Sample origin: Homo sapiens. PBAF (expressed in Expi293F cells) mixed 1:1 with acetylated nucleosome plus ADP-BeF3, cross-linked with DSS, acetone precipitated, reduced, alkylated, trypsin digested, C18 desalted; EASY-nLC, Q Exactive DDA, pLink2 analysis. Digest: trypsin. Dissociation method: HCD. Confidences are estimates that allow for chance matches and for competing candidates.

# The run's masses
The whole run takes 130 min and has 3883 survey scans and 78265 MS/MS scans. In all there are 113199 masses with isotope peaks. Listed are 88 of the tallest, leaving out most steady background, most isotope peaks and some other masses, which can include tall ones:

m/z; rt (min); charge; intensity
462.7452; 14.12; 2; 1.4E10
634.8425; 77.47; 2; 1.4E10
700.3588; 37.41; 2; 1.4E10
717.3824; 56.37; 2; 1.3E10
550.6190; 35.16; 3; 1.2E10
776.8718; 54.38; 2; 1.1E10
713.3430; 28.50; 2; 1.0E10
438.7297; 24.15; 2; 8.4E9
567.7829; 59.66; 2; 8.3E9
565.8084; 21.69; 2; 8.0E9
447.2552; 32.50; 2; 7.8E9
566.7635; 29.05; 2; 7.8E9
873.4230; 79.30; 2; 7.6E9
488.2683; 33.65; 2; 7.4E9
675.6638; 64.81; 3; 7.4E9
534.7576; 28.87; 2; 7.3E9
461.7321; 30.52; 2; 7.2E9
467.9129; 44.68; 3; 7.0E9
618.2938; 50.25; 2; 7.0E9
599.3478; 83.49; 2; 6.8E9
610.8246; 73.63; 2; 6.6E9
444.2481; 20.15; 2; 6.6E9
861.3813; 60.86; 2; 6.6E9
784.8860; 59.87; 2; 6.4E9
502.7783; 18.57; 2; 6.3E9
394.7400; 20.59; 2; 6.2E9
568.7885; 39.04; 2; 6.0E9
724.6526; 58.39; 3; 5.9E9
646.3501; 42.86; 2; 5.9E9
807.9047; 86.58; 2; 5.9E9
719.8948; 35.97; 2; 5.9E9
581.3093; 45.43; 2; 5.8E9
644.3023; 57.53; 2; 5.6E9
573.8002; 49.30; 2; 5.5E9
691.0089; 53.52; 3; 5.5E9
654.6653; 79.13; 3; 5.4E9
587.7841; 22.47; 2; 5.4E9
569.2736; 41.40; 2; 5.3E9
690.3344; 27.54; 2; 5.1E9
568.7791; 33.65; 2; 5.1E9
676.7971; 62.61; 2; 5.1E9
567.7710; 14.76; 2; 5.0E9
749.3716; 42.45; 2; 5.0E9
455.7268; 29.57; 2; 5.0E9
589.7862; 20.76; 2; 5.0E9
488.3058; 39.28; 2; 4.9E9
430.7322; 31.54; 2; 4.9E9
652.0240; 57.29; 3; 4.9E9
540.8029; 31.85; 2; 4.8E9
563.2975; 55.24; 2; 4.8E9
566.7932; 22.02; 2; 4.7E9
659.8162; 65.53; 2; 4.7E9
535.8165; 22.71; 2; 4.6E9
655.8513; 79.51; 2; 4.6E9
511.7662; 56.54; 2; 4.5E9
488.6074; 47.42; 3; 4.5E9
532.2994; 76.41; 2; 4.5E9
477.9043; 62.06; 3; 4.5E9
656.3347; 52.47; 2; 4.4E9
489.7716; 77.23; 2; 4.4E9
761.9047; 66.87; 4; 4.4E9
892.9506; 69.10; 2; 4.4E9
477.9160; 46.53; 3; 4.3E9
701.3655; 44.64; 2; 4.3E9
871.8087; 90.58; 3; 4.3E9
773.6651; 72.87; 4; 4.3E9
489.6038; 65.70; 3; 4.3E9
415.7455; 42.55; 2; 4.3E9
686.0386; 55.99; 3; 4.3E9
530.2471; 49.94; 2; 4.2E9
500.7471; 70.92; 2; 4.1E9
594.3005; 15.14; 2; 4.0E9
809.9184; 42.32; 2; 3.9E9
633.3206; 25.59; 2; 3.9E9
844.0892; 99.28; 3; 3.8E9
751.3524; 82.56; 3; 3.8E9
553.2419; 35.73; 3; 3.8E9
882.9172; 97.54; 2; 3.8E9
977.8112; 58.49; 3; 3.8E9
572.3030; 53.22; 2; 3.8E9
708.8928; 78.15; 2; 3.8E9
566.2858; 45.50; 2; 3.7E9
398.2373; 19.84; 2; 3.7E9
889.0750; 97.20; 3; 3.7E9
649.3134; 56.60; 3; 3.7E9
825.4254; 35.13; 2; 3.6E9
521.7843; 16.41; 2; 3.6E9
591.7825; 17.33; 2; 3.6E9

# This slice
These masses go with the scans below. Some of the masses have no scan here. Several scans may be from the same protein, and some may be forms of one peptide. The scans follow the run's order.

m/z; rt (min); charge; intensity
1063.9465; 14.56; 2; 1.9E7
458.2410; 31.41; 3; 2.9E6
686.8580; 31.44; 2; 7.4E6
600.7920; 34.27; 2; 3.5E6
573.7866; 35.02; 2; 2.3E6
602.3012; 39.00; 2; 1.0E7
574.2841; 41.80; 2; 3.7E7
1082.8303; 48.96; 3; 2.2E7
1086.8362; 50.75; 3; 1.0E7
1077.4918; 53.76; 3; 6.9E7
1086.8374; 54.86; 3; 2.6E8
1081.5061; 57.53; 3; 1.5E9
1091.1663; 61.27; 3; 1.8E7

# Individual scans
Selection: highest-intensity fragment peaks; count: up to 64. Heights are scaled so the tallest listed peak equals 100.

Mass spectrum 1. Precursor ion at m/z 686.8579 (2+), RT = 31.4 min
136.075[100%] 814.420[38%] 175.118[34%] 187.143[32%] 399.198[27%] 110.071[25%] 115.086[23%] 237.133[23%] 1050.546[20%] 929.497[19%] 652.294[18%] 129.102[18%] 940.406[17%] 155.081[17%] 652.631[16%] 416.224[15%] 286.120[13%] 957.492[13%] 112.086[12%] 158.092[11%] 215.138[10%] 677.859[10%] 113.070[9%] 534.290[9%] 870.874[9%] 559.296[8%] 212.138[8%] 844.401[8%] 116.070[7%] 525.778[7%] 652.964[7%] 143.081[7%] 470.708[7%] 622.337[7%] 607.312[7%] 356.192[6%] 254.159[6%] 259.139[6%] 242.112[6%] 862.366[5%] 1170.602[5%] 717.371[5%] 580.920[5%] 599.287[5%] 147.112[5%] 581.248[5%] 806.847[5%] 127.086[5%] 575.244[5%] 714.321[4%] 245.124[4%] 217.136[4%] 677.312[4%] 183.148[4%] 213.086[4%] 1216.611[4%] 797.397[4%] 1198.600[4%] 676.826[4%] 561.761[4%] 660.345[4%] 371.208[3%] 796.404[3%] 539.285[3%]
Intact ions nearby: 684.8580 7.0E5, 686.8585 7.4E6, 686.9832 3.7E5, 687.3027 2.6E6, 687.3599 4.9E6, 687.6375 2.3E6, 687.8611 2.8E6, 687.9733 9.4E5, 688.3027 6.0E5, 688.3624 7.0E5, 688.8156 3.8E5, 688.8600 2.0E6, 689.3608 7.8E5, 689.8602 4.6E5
Proposed peptide: AAYPRPGMLPGSR
Confidence: 99%
Source protein: SWI/SNF-related matrix-associated actin-dependent regulator of chromatin subfamily D member 1 (SMARCD1, Q96GM5)
Assigned peaks:
175.118 → y1
416.224 → y4
660.345 → y6
717.371 → y7
814.420 → y8
534.290 → y10++
143.081 → b2
559.296 → b5
957.492 → b9
1198.600 → b12
158.092 → y1-NH3
245.124 → y2-NH3
399.198 → y4-NH3
796.404 → y8-H2O
797.397 → y8-NH3
1050.546 → y10-NH3
525.778 → y10-NH3++
607.312 → y11-NH3++
115.086 → a2
929.497 → a9
1170.602 → a12
677.859 → precursor-H2O++
127.086 → internal PG-CO
155.081 → internal PG
242.112 → internal PGS
254.159 → internal PR
286.120 → internal PGM
112.086 → immonium R-NH3
136.075 → immonium Y

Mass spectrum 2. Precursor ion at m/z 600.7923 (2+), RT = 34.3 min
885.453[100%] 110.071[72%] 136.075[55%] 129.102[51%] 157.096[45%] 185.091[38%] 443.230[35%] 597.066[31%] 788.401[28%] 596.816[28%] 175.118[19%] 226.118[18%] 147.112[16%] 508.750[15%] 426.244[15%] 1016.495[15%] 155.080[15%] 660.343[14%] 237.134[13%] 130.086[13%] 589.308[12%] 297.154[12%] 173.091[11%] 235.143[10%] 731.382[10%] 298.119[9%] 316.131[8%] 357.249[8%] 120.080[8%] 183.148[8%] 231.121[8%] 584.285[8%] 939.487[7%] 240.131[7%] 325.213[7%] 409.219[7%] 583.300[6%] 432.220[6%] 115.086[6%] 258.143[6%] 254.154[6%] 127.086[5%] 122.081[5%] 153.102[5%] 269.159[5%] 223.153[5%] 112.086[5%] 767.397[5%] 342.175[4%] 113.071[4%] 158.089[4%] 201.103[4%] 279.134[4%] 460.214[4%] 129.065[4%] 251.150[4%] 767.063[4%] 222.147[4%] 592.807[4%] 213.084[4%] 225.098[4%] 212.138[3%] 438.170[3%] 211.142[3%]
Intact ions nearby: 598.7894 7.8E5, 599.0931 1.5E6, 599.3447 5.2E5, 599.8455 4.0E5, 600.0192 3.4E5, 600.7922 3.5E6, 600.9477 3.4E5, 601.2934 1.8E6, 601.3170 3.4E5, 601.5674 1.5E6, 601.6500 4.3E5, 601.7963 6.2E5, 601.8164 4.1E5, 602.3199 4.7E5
Proposed peptide: SPMPGAAYPRPG
Confidence: 99%
Source protein: SWI/SNF-related matrix-associated actin-dependent regulator of chromatin subfamily D member 1 (SMARCD1, Q96GM5)
Assigned peaks:
173.091 → y2
426.244 → y4
589.308 → y5
660.343 → y6
731.382 → y7
788.401 → y8
885.453 → y9
443.230 → y9++
1016.495 → y10
508.750 → y10++
185.091 → b2
316.131 → b3
155.080 → y2-H2O
409.219 → y4-NH3
298.119 → b3-H2O
157.096 → a2
129.065 → internal GA
226.118 → internal PGA
297.154 → internal PGAA
460.214 → internal PGAAY
112.086 → immonium R-NH3
136.075 → immonium Y

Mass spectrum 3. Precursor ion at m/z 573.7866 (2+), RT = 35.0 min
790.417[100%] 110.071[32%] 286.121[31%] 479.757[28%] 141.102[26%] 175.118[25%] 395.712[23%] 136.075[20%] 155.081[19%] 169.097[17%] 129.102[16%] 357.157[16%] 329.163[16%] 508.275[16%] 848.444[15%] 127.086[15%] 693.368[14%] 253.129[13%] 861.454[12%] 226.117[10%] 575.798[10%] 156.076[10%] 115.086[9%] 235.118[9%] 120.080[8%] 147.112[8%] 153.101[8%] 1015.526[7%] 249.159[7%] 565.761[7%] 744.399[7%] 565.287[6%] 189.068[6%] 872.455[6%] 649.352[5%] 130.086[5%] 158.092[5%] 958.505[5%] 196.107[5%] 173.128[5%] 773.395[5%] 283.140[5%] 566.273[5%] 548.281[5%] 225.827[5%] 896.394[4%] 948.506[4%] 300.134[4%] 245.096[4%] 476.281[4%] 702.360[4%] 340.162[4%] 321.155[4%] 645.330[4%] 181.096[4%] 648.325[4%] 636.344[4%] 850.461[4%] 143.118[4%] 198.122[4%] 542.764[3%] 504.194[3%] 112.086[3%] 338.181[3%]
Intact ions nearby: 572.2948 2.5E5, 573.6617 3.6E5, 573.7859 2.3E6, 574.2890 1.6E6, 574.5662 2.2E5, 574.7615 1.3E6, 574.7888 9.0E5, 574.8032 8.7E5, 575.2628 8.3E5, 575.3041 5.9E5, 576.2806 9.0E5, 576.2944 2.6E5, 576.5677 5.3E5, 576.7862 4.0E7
Proposed peptide: MGPAPGQGLYR
Confidence: 99%
Source protein: SWI/SNF-related matrix-associated actin-dependent regulator of chromatin subfamily D member 1 (SMARCD1, Q96GM5)
Assigned peaks:
175.118 → y1
338.181 → y2
636.344 → y5
693.368 → y6
790.417 → y7
395.712 → y7++
861.454 → y8
958.505 → y9
479.757 → y9++
1015.526 → y10
189.068 → b2
286.121 → b3
357.157 → b4
158.092 → y1-NH3
321.155 → y2-NH3
773.395 → y7-NH3
329.163 → a4
127.086 → internal GP-CO
141.102 → internal PA-CO
155.081 → internal GP
169.097 → internal PA
226.117 → internal GPA
283.140 → internal PGQ
340.162 → internal PGQG
112.086 → immonium R-NH3
136.075 → immonium Y

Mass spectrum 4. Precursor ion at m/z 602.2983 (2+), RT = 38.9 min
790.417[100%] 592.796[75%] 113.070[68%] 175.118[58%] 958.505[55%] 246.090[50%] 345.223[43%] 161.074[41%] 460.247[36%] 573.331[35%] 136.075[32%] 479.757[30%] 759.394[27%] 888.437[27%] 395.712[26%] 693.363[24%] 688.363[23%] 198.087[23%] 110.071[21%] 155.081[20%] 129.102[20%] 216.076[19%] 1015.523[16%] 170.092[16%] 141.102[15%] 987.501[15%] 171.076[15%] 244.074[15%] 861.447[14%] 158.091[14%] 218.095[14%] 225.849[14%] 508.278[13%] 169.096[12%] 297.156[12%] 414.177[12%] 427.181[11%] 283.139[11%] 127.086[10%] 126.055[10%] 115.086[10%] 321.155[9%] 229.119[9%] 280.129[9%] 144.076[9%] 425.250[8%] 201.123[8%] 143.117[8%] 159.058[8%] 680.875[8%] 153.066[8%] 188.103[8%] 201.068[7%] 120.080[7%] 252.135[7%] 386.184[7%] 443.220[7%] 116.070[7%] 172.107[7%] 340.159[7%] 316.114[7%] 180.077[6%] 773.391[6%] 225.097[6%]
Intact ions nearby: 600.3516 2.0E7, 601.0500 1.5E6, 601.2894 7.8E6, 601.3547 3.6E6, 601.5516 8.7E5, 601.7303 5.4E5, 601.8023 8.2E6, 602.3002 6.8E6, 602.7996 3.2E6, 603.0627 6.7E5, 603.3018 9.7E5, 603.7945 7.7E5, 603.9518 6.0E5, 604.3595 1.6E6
Against scan 3, this peptide measures about 57.02 Da heavier. The peaks in common include that scan's y1, y6, y7, y7++, y8, y9, y9++ and y10. Moved by the same mass: that scan's b2 to 246.090, b4 to 414.177.
Proposed peptide: (+57.02)-MGPAPGQGLYR
Confidence: 80%
Also possible: M(+57.02)GPAPGQGLYR (10%)
Source protein: SWI/SNF-related matrix-associated actin-dependent regulator of chromatin subfamily D member 1 (SMARCD1, Q96GM5)
Assigned peaks (first sequence):
175.118 → y1
508.278 → y4
693.363 → y6
790.417 → y7
395.712 → y7++
861.447 → y8
958.505 → y9
479.757 → y9++
1015.523 → y10
246.090 → b2
414.177 → b4
158.091 → y1-NH3
321.155 → y2-NH3
773.391 → y7-NH3
161.074 → a1
218.095 → a2
386.184 → a4
127.086 → internal GP-CO
141.102 → internal PA-CO
155.081 → internal GP
169.096 → internal PA
283.139 → internal PGQ
340.159 → internal PGQG
136.075 → immonium Y

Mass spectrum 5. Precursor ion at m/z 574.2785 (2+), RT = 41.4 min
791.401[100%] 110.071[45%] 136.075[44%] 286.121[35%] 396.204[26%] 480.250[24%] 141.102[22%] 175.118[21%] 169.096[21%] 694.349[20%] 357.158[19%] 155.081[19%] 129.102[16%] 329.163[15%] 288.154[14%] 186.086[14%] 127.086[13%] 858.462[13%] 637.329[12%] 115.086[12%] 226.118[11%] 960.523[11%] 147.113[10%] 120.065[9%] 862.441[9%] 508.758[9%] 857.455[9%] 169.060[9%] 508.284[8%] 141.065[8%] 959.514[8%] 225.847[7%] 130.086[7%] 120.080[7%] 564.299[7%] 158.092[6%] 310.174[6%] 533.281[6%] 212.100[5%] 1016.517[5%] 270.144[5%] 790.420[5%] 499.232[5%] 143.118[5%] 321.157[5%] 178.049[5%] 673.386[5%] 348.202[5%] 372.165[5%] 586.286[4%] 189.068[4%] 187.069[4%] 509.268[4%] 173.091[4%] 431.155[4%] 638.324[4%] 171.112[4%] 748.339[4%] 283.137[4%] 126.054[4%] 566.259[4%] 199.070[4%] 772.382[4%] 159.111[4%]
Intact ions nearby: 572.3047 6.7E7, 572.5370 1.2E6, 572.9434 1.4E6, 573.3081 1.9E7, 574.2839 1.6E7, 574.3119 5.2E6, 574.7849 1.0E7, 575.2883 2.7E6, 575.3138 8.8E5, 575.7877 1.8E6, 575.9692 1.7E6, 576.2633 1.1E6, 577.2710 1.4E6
Relative to scan 3, the neutral mass is about 0.98 Da heavier. The peaks in common include that scan's b2, b3, b4 and y1. Shifted by that mass, divided by the ion's charge: scan 3's y5 to 637.329, y6 to 694.349, y7 to 791.401, y7++ to 396.204, y8 to 862.441.
Proposed peptide: MGPAPGQ(+0.98)GLYR
Confidence: 95%
Source protein: SWI/SNF-related matrix-associated actin-dependent regulator of chromatin subfamily D member 1 (SMARCD1, Q96GM5)
Assigned peaks:
175.118 → y1
508.284 → y4
637.329 → y5
694.349 → y6
791.401 → y7
396.204 → y7++
862.441 → y8
480.250 → y9++
1016.517 → y10
508.758 → y10++
189.068 → b2
286.121 → b3
357.158 → b4
158.092 → y1-NH3
321.157 → y2-NH3
329.163 → a4
127.086 → internal GP-CO
141.102 → internal PA-CO
143.118 → internal GL-CO
155.081 → internal GP
169.096 → internal PA
171.112 → internal GL
187.069 → internal GQ(+0.98)
226.118 → internal GPA
136.075 → immonium Y

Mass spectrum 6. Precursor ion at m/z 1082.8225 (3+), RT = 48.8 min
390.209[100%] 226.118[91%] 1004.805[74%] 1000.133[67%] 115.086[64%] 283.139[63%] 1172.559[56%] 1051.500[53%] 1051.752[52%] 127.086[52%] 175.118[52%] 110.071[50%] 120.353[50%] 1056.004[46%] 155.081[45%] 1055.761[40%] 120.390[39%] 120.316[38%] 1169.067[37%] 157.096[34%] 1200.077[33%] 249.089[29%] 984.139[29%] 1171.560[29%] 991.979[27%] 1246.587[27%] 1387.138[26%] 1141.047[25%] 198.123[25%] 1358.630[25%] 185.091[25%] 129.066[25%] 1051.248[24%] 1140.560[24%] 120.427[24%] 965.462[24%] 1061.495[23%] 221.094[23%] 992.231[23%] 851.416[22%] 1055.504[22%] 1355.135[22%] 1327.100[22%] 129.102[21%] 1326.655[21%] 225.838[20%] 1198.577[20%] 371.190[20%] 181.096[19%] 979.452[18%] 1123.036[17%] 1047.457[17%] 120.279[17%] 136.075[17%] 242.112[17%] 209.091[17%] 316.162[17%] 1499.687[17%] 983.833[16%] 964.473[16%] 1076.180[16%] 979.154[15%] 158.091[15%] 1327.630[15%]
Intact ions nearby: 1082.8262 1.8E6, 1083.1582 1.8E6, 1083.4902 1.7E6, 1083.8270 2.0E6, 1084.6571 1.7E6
Proposed peptide: M(+15.99)TPQGPSMGPPGYGGNPSVRPGLAQSGM(+15.99)DQSR
Confidence: 85%
Source protein: SWI/SNF-related matrix-associated actin-dependent regulator of chromatin subfamily D member 1 (SMARCD1, Q96GM5)
Assigned peaks:
175.118 → y1
390.209 → y3
851.416 → y16++
965.462 → y19++
1172.559 → y23++
1358.630 → y27++
1387.138 → y28++
1499.687 → y30++
1000.133 → y30+++
249.089 → b2
158.091 → y1-NH3
1198.577 → y12-CH4SO
1140.560 → y23-CH4SO++
1355.135 → y28-CH4SO++
185.091 → b2-CH4SO
221.094 → a2
1061.495 → precursor-CH4SO+++
242.112 → internal GPS
283.139 → internal PQG
136.075 → immonium Y

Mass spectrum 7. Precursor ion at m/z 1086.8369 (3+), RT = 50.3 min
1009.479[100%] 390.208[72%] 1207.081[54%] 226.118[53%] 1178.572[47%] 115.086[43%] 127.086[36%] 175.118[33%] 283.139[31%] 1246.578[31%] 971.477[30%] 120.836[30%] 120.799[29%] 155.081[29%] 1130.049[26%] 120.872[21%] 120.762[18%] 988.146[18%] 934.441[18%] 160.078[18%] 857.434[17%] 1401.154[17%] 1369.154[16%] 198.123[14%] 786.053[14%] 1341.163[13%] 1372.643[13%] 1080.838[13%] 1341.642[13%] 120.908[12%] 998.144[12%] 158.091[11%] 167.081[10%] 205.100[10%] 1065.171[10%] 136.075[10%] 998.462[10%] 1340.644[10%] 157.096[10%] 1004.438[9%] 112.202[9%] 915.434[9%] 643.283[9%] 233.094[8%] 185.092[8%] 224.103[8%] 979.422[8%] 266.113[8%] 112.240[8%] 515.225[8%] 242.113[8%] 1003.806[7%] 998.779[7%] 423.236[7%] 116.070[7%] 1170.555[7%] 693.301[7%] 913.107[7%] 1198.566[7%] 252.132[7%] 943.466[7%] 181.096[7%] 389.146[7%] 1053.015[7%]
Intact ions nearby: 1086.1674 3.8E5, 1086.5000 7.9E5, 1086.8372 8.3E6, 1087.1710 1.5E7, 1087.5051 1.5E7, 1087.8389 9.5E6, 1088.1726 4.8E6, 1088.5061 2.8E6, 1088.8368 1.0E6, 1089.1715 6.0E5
Proposed peptide: MTPQGPSM(+15.99)GPPGYGGNPSVR(+28.03)PGLAQSGMDQSR
Confidence: 35%
Source protein: SWI/SNF-related matrix-associated actin-dependent regulator of chromatin subfamily D member 1 (SMARCD1, Q96GM5), if the peptide is right
Assigned peaks:
175.118 → y1
390.208 → y3
693.301 → y6
979.422 → y9
1246.578 → y12
857.434 → y16++
971.477 → y19++
1053.015 → y20++
1130.049 → y22++
1178.572 → y23++
1207.081 → y24++
1372.643 → y27++
1401.154 → y28++
1009.479 → y30+++
233.094 → b2
515.225 → b5
158.091 → y1-NH3
1198.566 → y24-NH3++
1340.644 → y27-CH4SO++
1369.154 → y28-CH4SO++
205.100 → a2
1080.838 → precursor-H2O+++
127.086 → internal GP-CO
155.081 → internal GP
157.096 → internal PS-CO
167.081 → internal PS-H2O
185.092 → internal PS
198.123 → internal PQ-CO
224.103 → internal GPS-H2O
226.118 → internal PQ
242.113 → internal GPS
252.132 → internal GPP
283.139 → internal PQG
389.146 → internal GPSM(+15.99)
136.075 → immonium Y

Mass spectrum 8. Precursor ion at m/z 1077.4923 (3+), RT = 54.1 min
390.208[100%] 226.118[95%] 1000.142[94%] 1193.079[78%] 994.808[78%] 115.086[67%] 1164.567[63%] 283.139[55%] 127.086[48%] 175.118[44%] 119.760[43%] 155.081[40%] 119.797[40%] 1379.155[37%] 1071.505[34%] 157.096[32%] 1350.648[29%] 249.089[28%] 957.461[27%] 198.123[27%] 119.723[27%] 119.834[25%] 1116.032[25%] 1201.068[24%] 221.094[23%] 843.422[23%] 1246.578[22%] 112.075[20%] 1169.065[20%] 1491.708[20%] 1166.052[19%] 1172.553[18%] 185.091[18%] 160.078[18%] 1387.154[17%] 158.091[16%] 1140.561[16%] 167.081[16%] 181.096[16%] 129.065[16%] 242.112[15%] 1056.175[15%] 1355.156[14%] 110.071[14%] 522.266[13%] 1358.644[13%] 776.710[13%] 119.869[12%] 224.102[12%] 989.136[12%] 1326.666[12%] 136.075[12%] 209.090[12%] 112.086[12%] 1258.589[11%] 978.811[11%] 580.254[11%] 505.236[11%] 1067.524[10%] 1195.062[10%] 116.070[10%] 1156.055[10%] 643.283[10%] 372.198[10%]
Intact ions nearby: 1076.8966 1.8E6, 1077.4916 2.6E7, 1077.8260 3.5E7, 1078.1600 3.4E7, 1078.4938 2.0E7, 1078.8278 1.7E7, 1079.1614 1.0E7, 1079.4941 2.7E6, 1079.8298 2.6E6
Compared with scan 6, this peptide measures about 15.99 Da lighter. Shared peaks include that scan's b2, y1 and y3. Moved by the same mass, divided by the ion's charge: that scan's y16++ to 843.422, y19++ to 957.461, y23++ to 1164.567, y27++ to 1350.648, y28++ to 1379.155.
Proposed peptide: M(+15.99)TPQGPSMGPPGYGGNPSVRPGLAQSGMDQSR
Confidence: 90%
Source protein: SWI/SNF-related matrix-associated actin-dependent regulator of chromatin subfamily D member 1 (SMARCD1, Q96GM5)
Assigned peaks:
175.118 → y1
390.208 → y3
505.236 → y4
1246.578 → y12
843.422 → y16++
957.461 → y19++
1067.524 → y21++
1116.032 → y22++
1164.567 → y23++
1193.079 → y24++
1258.589 → y25++
1350.648 → y27++
1379.155 → y28++
1491.708 → y30++
994.808 → y30+++
249.089 → b2
158.091 → y1-NH3
372.198 → y3-H2O
1156.055 → y23-NH3++
185.091 → b2-CH4SO
221.094 → a2
1071.505 → precursor-H2O+++
224.102 → internal GPS-H2O
242.112 → internal GPS
283.139 → internal PQG
112.086 → immonium R-NH3
136.075 → immonium Y

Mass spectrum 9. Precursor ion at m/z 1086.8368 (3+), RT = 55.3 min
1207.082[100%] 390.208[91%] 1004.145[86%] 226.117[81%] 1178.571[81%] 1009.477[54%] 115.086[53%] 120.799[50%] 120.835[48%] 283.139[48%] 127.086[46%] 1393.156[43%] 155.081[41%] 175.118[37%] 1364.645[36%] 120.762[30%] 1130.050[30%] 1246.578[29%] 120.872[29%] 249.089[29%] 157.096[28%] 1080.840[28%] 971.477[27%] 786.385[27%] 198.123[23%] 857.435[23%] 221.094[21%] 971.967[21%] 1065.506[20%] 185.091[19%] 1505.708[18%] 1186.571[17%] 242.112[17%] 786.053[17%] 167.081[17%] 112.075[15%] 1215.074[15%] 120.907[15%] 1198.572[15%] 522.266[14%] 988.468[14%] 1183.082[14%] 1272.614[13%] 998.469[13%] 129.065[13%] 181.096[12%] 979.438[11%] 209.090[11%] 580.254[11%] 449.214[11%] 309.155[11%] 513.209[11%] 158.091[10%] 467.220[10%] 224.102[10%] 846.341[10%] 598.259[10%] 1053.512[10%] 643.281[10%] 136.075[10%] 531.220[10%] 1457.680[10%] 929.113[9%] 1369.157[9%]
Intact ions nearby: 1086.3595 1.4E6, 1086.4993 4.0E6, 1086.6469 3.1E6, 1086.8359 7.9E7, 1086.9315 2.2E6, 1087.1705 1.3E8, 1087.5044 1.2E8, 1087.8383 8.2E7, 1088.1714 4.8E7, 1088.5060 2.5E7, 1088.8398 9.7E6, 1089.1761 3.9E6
Proposed peptide: M(+15.99)TPQGPSMGPPGYGGNPSVR(+28.03)PGLAQSGMDQSR
Confidence: 35%
Source protein: SWI/SNF-related matrix-associated actin-dependent regulator of chromatin subfamily D member 1 (SMARCD1, Q96GM5), if the peptide is right
Assigned peaks:
175.118 → y1
390.208 → y3
1246.578 → y12
857.435 → y16++
971.477 → y19++
1130.050 → y22++
1178.571 → y23++
1207.082 → y24++
1364.645 → y27++
1393.156 → y28++
1505.708 → y30++
1004.145 → y30+++
249.089 → b2
531.220 → b5
846.341 → b8
158.091 → y1-NH3
1198.572 → y24-NH3++
185.091 → b2-CH4SO
467.220 → b5-CH4SO
513.209 → b5-H2O
221.094 → a2
1065.506 → precursor-CH4SO+++
1080.840 → precursor-H2O+++
127.086 → internal GP-CO
155.081 → internal GP
198.123 → internal PQ-CO
224.102 → internal GPS-H2O
226.117 → internal PQ
242.112 → internal GPS
283.139 → internal PQG
309.155 → internal GPPG
598.259 → internal PQGPSM
136.075 → immonium Y

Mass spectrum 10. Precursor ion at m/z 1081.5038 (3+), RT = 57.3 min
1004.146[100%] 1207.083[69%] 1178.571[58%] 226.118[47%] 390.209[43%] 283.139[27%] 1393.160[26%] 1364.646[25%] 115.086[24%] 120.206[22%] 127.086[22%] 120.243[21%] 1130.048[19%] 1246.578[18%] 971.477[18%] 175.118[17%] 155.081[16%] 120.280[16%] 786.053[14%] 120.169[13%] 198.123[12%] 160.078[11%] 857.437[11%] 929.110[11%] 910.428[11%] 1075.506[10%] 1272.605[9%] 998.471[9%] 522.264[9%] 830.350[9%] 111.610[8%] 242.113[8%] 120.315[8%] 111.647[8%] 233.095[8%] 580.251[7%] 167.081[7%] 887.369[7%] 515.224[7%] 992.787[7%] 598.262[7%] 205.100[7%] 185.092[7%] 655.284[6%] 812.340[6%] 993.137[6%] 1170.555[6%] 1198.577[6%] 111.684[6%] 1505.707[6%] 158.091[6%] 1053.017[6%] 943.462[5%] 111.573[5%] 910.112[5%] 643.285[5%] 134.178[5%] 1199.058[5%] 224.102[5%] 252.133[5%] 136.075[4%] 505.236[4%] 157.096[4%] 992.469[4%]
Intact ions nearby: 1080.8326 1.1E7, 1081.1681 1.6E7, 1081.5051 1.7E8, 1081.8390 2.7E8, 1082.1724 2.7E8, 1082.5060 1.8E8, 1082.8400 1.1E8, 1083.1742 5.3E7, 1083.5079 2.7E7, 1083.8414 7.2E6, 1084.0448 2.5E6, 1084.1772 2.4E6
Proposed peptide: MTPQGPSMGPPGYGGNPSVR(+28.03)PGLAQSGMDQSR
Confidence: 35%
Source protein: SWI/SNF-related matrix-associated actin-dependent regulator of chromatin subfamily D member 1 (SMARCD1, Q96GM5), if the peptide is right
Assigned peaks:
175.118 → y1
390.209 → y3
505.236 → y4
1246.578 → y12
857.437 → y16++
971.477 → y19++
1053.017 → y20++
1130.048 → y22++
1178.571 → y23++
1207.083 → y24++
1272.605 → y25++
1364.646 → y27++
1393.160 → y28++
1505.707 → y30++
1004.146 → y30+++
233.095 → b2
515.224 → b5
830.350 → b8
887.369 → b9
158.091 → y1-NH3
1198.577 → y24-NH3++
812.340 → b8-H2O
205.100 → a2
1075.506 → precursor-H2O+++
127.086 → internal GP-CO
155.081 → internal GP
157.096 → internal PS-CO
167.081 → internal PS-H2O
185.092 → internal PS
198.123 → internal PQ-CO
224.102 → internal GPS-H2O
226.118 → internal PQ
242.113 → internal GPS
252.133 → internal GPP
283.139 → internal PQG
598.262 → internal PQGPSM
136.075 → immonium Y

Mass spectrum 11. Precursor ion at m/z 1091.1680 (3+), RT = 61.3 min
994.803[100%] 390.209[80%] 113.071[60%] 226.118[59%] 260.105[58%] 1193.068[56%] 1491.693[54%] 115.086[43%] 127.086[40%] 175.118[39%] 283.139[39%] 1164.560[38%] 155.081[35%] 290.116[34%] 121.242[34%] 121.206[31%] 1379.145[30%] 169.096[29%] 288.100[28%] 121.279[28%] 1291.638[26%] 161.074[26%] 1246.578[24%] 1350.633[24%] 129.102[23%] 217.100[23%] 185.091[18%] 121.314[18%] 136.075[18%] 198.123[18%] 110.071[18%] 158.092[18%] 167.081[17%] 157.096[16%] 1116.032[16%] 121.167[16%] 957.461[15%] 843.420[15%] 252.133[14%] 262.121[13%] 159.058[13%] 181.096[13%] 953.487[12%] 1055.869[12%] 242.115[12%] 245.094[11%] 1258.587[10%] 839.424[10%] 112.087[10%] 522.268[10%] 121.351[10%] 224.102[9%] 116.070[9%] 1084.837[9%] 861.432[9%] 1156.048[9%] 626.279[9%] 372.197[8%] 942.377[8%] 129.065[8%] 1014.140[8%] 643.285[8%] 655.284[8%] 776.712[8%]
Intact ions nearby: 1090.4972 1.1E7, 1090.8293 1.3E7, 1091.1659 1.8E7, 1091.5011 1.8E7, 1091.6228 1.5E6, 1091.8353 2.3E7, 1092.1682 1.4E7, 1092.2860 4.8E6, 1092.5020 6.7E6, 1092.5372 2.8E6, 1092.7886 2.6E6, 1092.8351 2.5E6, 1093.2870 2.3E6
Proposed peptide: (+57.02)-MTPQGPSMGPPGYGGNPSVRPGLAQSGMDQSR
Confidence: 25%
Also possible: M(+57.02)TPQGPSMGPPGYGGNPSVRPGLAQSGMDQSR (10%)
Source protein: SWI/SNF-related matrix-associated actin-dependent regulator of chromatin subfamily D member 1 (SMARCD1, Q96GM5), if the peptide is right
Assigned peaks (first sequence):
175.118 → y1
390.209 → y3
1246.578 → y12
843.420 → y16++
957.461 → y19++
1116.032 → y22++
1164.560 → y23++
1193.068 → y24++
1258.587 → y25++
1350.633 → y27++
1379.145 → y28++
1491.693 → y30++
994.803 → y30+++
290.116 → b2
158.092 → y1-NH3
372.197 → y3-H2O
1156.048 → y23-NH3++
161.074 → a1
262.121 → a2
224.102 → internal GPS-H2O
242.115 → internal GPS
252.133 → internal GPP
283.139 → internal PQG
112.087 → immonium R-NH3
136.075 → immonium Y

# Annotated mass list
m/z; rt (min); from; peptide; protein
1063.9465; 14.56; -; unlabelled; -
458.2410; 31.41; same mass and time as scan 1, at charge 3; AAYPRPGMLPGSR; SMARCD1
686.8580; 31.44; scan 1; AAYPRPGMLPGSR; SMARCD1
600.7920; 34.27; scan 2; SPMPGAAYPRPG; SMARCD1
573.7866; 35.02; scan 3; MGPAPGQGLYR; SMARCD1
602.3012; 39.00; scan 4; (+57.02)-MGPAPGQGLYR (site uncertain); SMARCD1
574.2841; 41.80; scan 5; MGPAPGQ(+0.98)GLYR; SMARCD1
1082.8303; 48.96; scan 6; M(+15.99)TPQGPSMGPPGYGGNPSVRPGLAQSGM(+15.99)DQSR; SMARCD1
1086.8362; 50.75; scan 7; MTPQGPSM(+15.99)GPPGYGGNPSVR(+28.03)PGLAQSGMDQSR (only a guess); SMARCD1, if the peptide is right
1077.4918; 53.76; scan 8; M(+15.99)TPQGPSMGPPGYGGNPSVRPGLAQSGMDQSR; SMARCD1
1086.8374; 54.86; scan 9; M(+15.99)TPQGPSMGPPGYGGNPSVR(+28.03)PGLAQSGMDQSR (only a guess); SMARCD1, if the peptide is right
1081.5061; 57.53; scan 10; MTPQGPSMGPPGYGGNPSVR(+28.03)PGLAQSGMDQSR (only a guess); SMARCD1, if the peptide is right
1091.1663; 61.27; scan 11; (+57.02)-MTPQGPSMGPPGYGGNPSVRPGLAQSGMDQSR (only a guess); SMARCD1, if the peptide is right

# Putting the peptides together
- Scans 1, 2, 3, 4, 5, 6 and 8: 4 peptides of SWI/SNF-related matrix-associated actin-dependent regulator of chromatin subfamily D member 1 (SMARCD1, Q96GM5). These scans cover residues 40-100 of its 515 residues. Scans 7, 9, 10 and 11 may belong here too.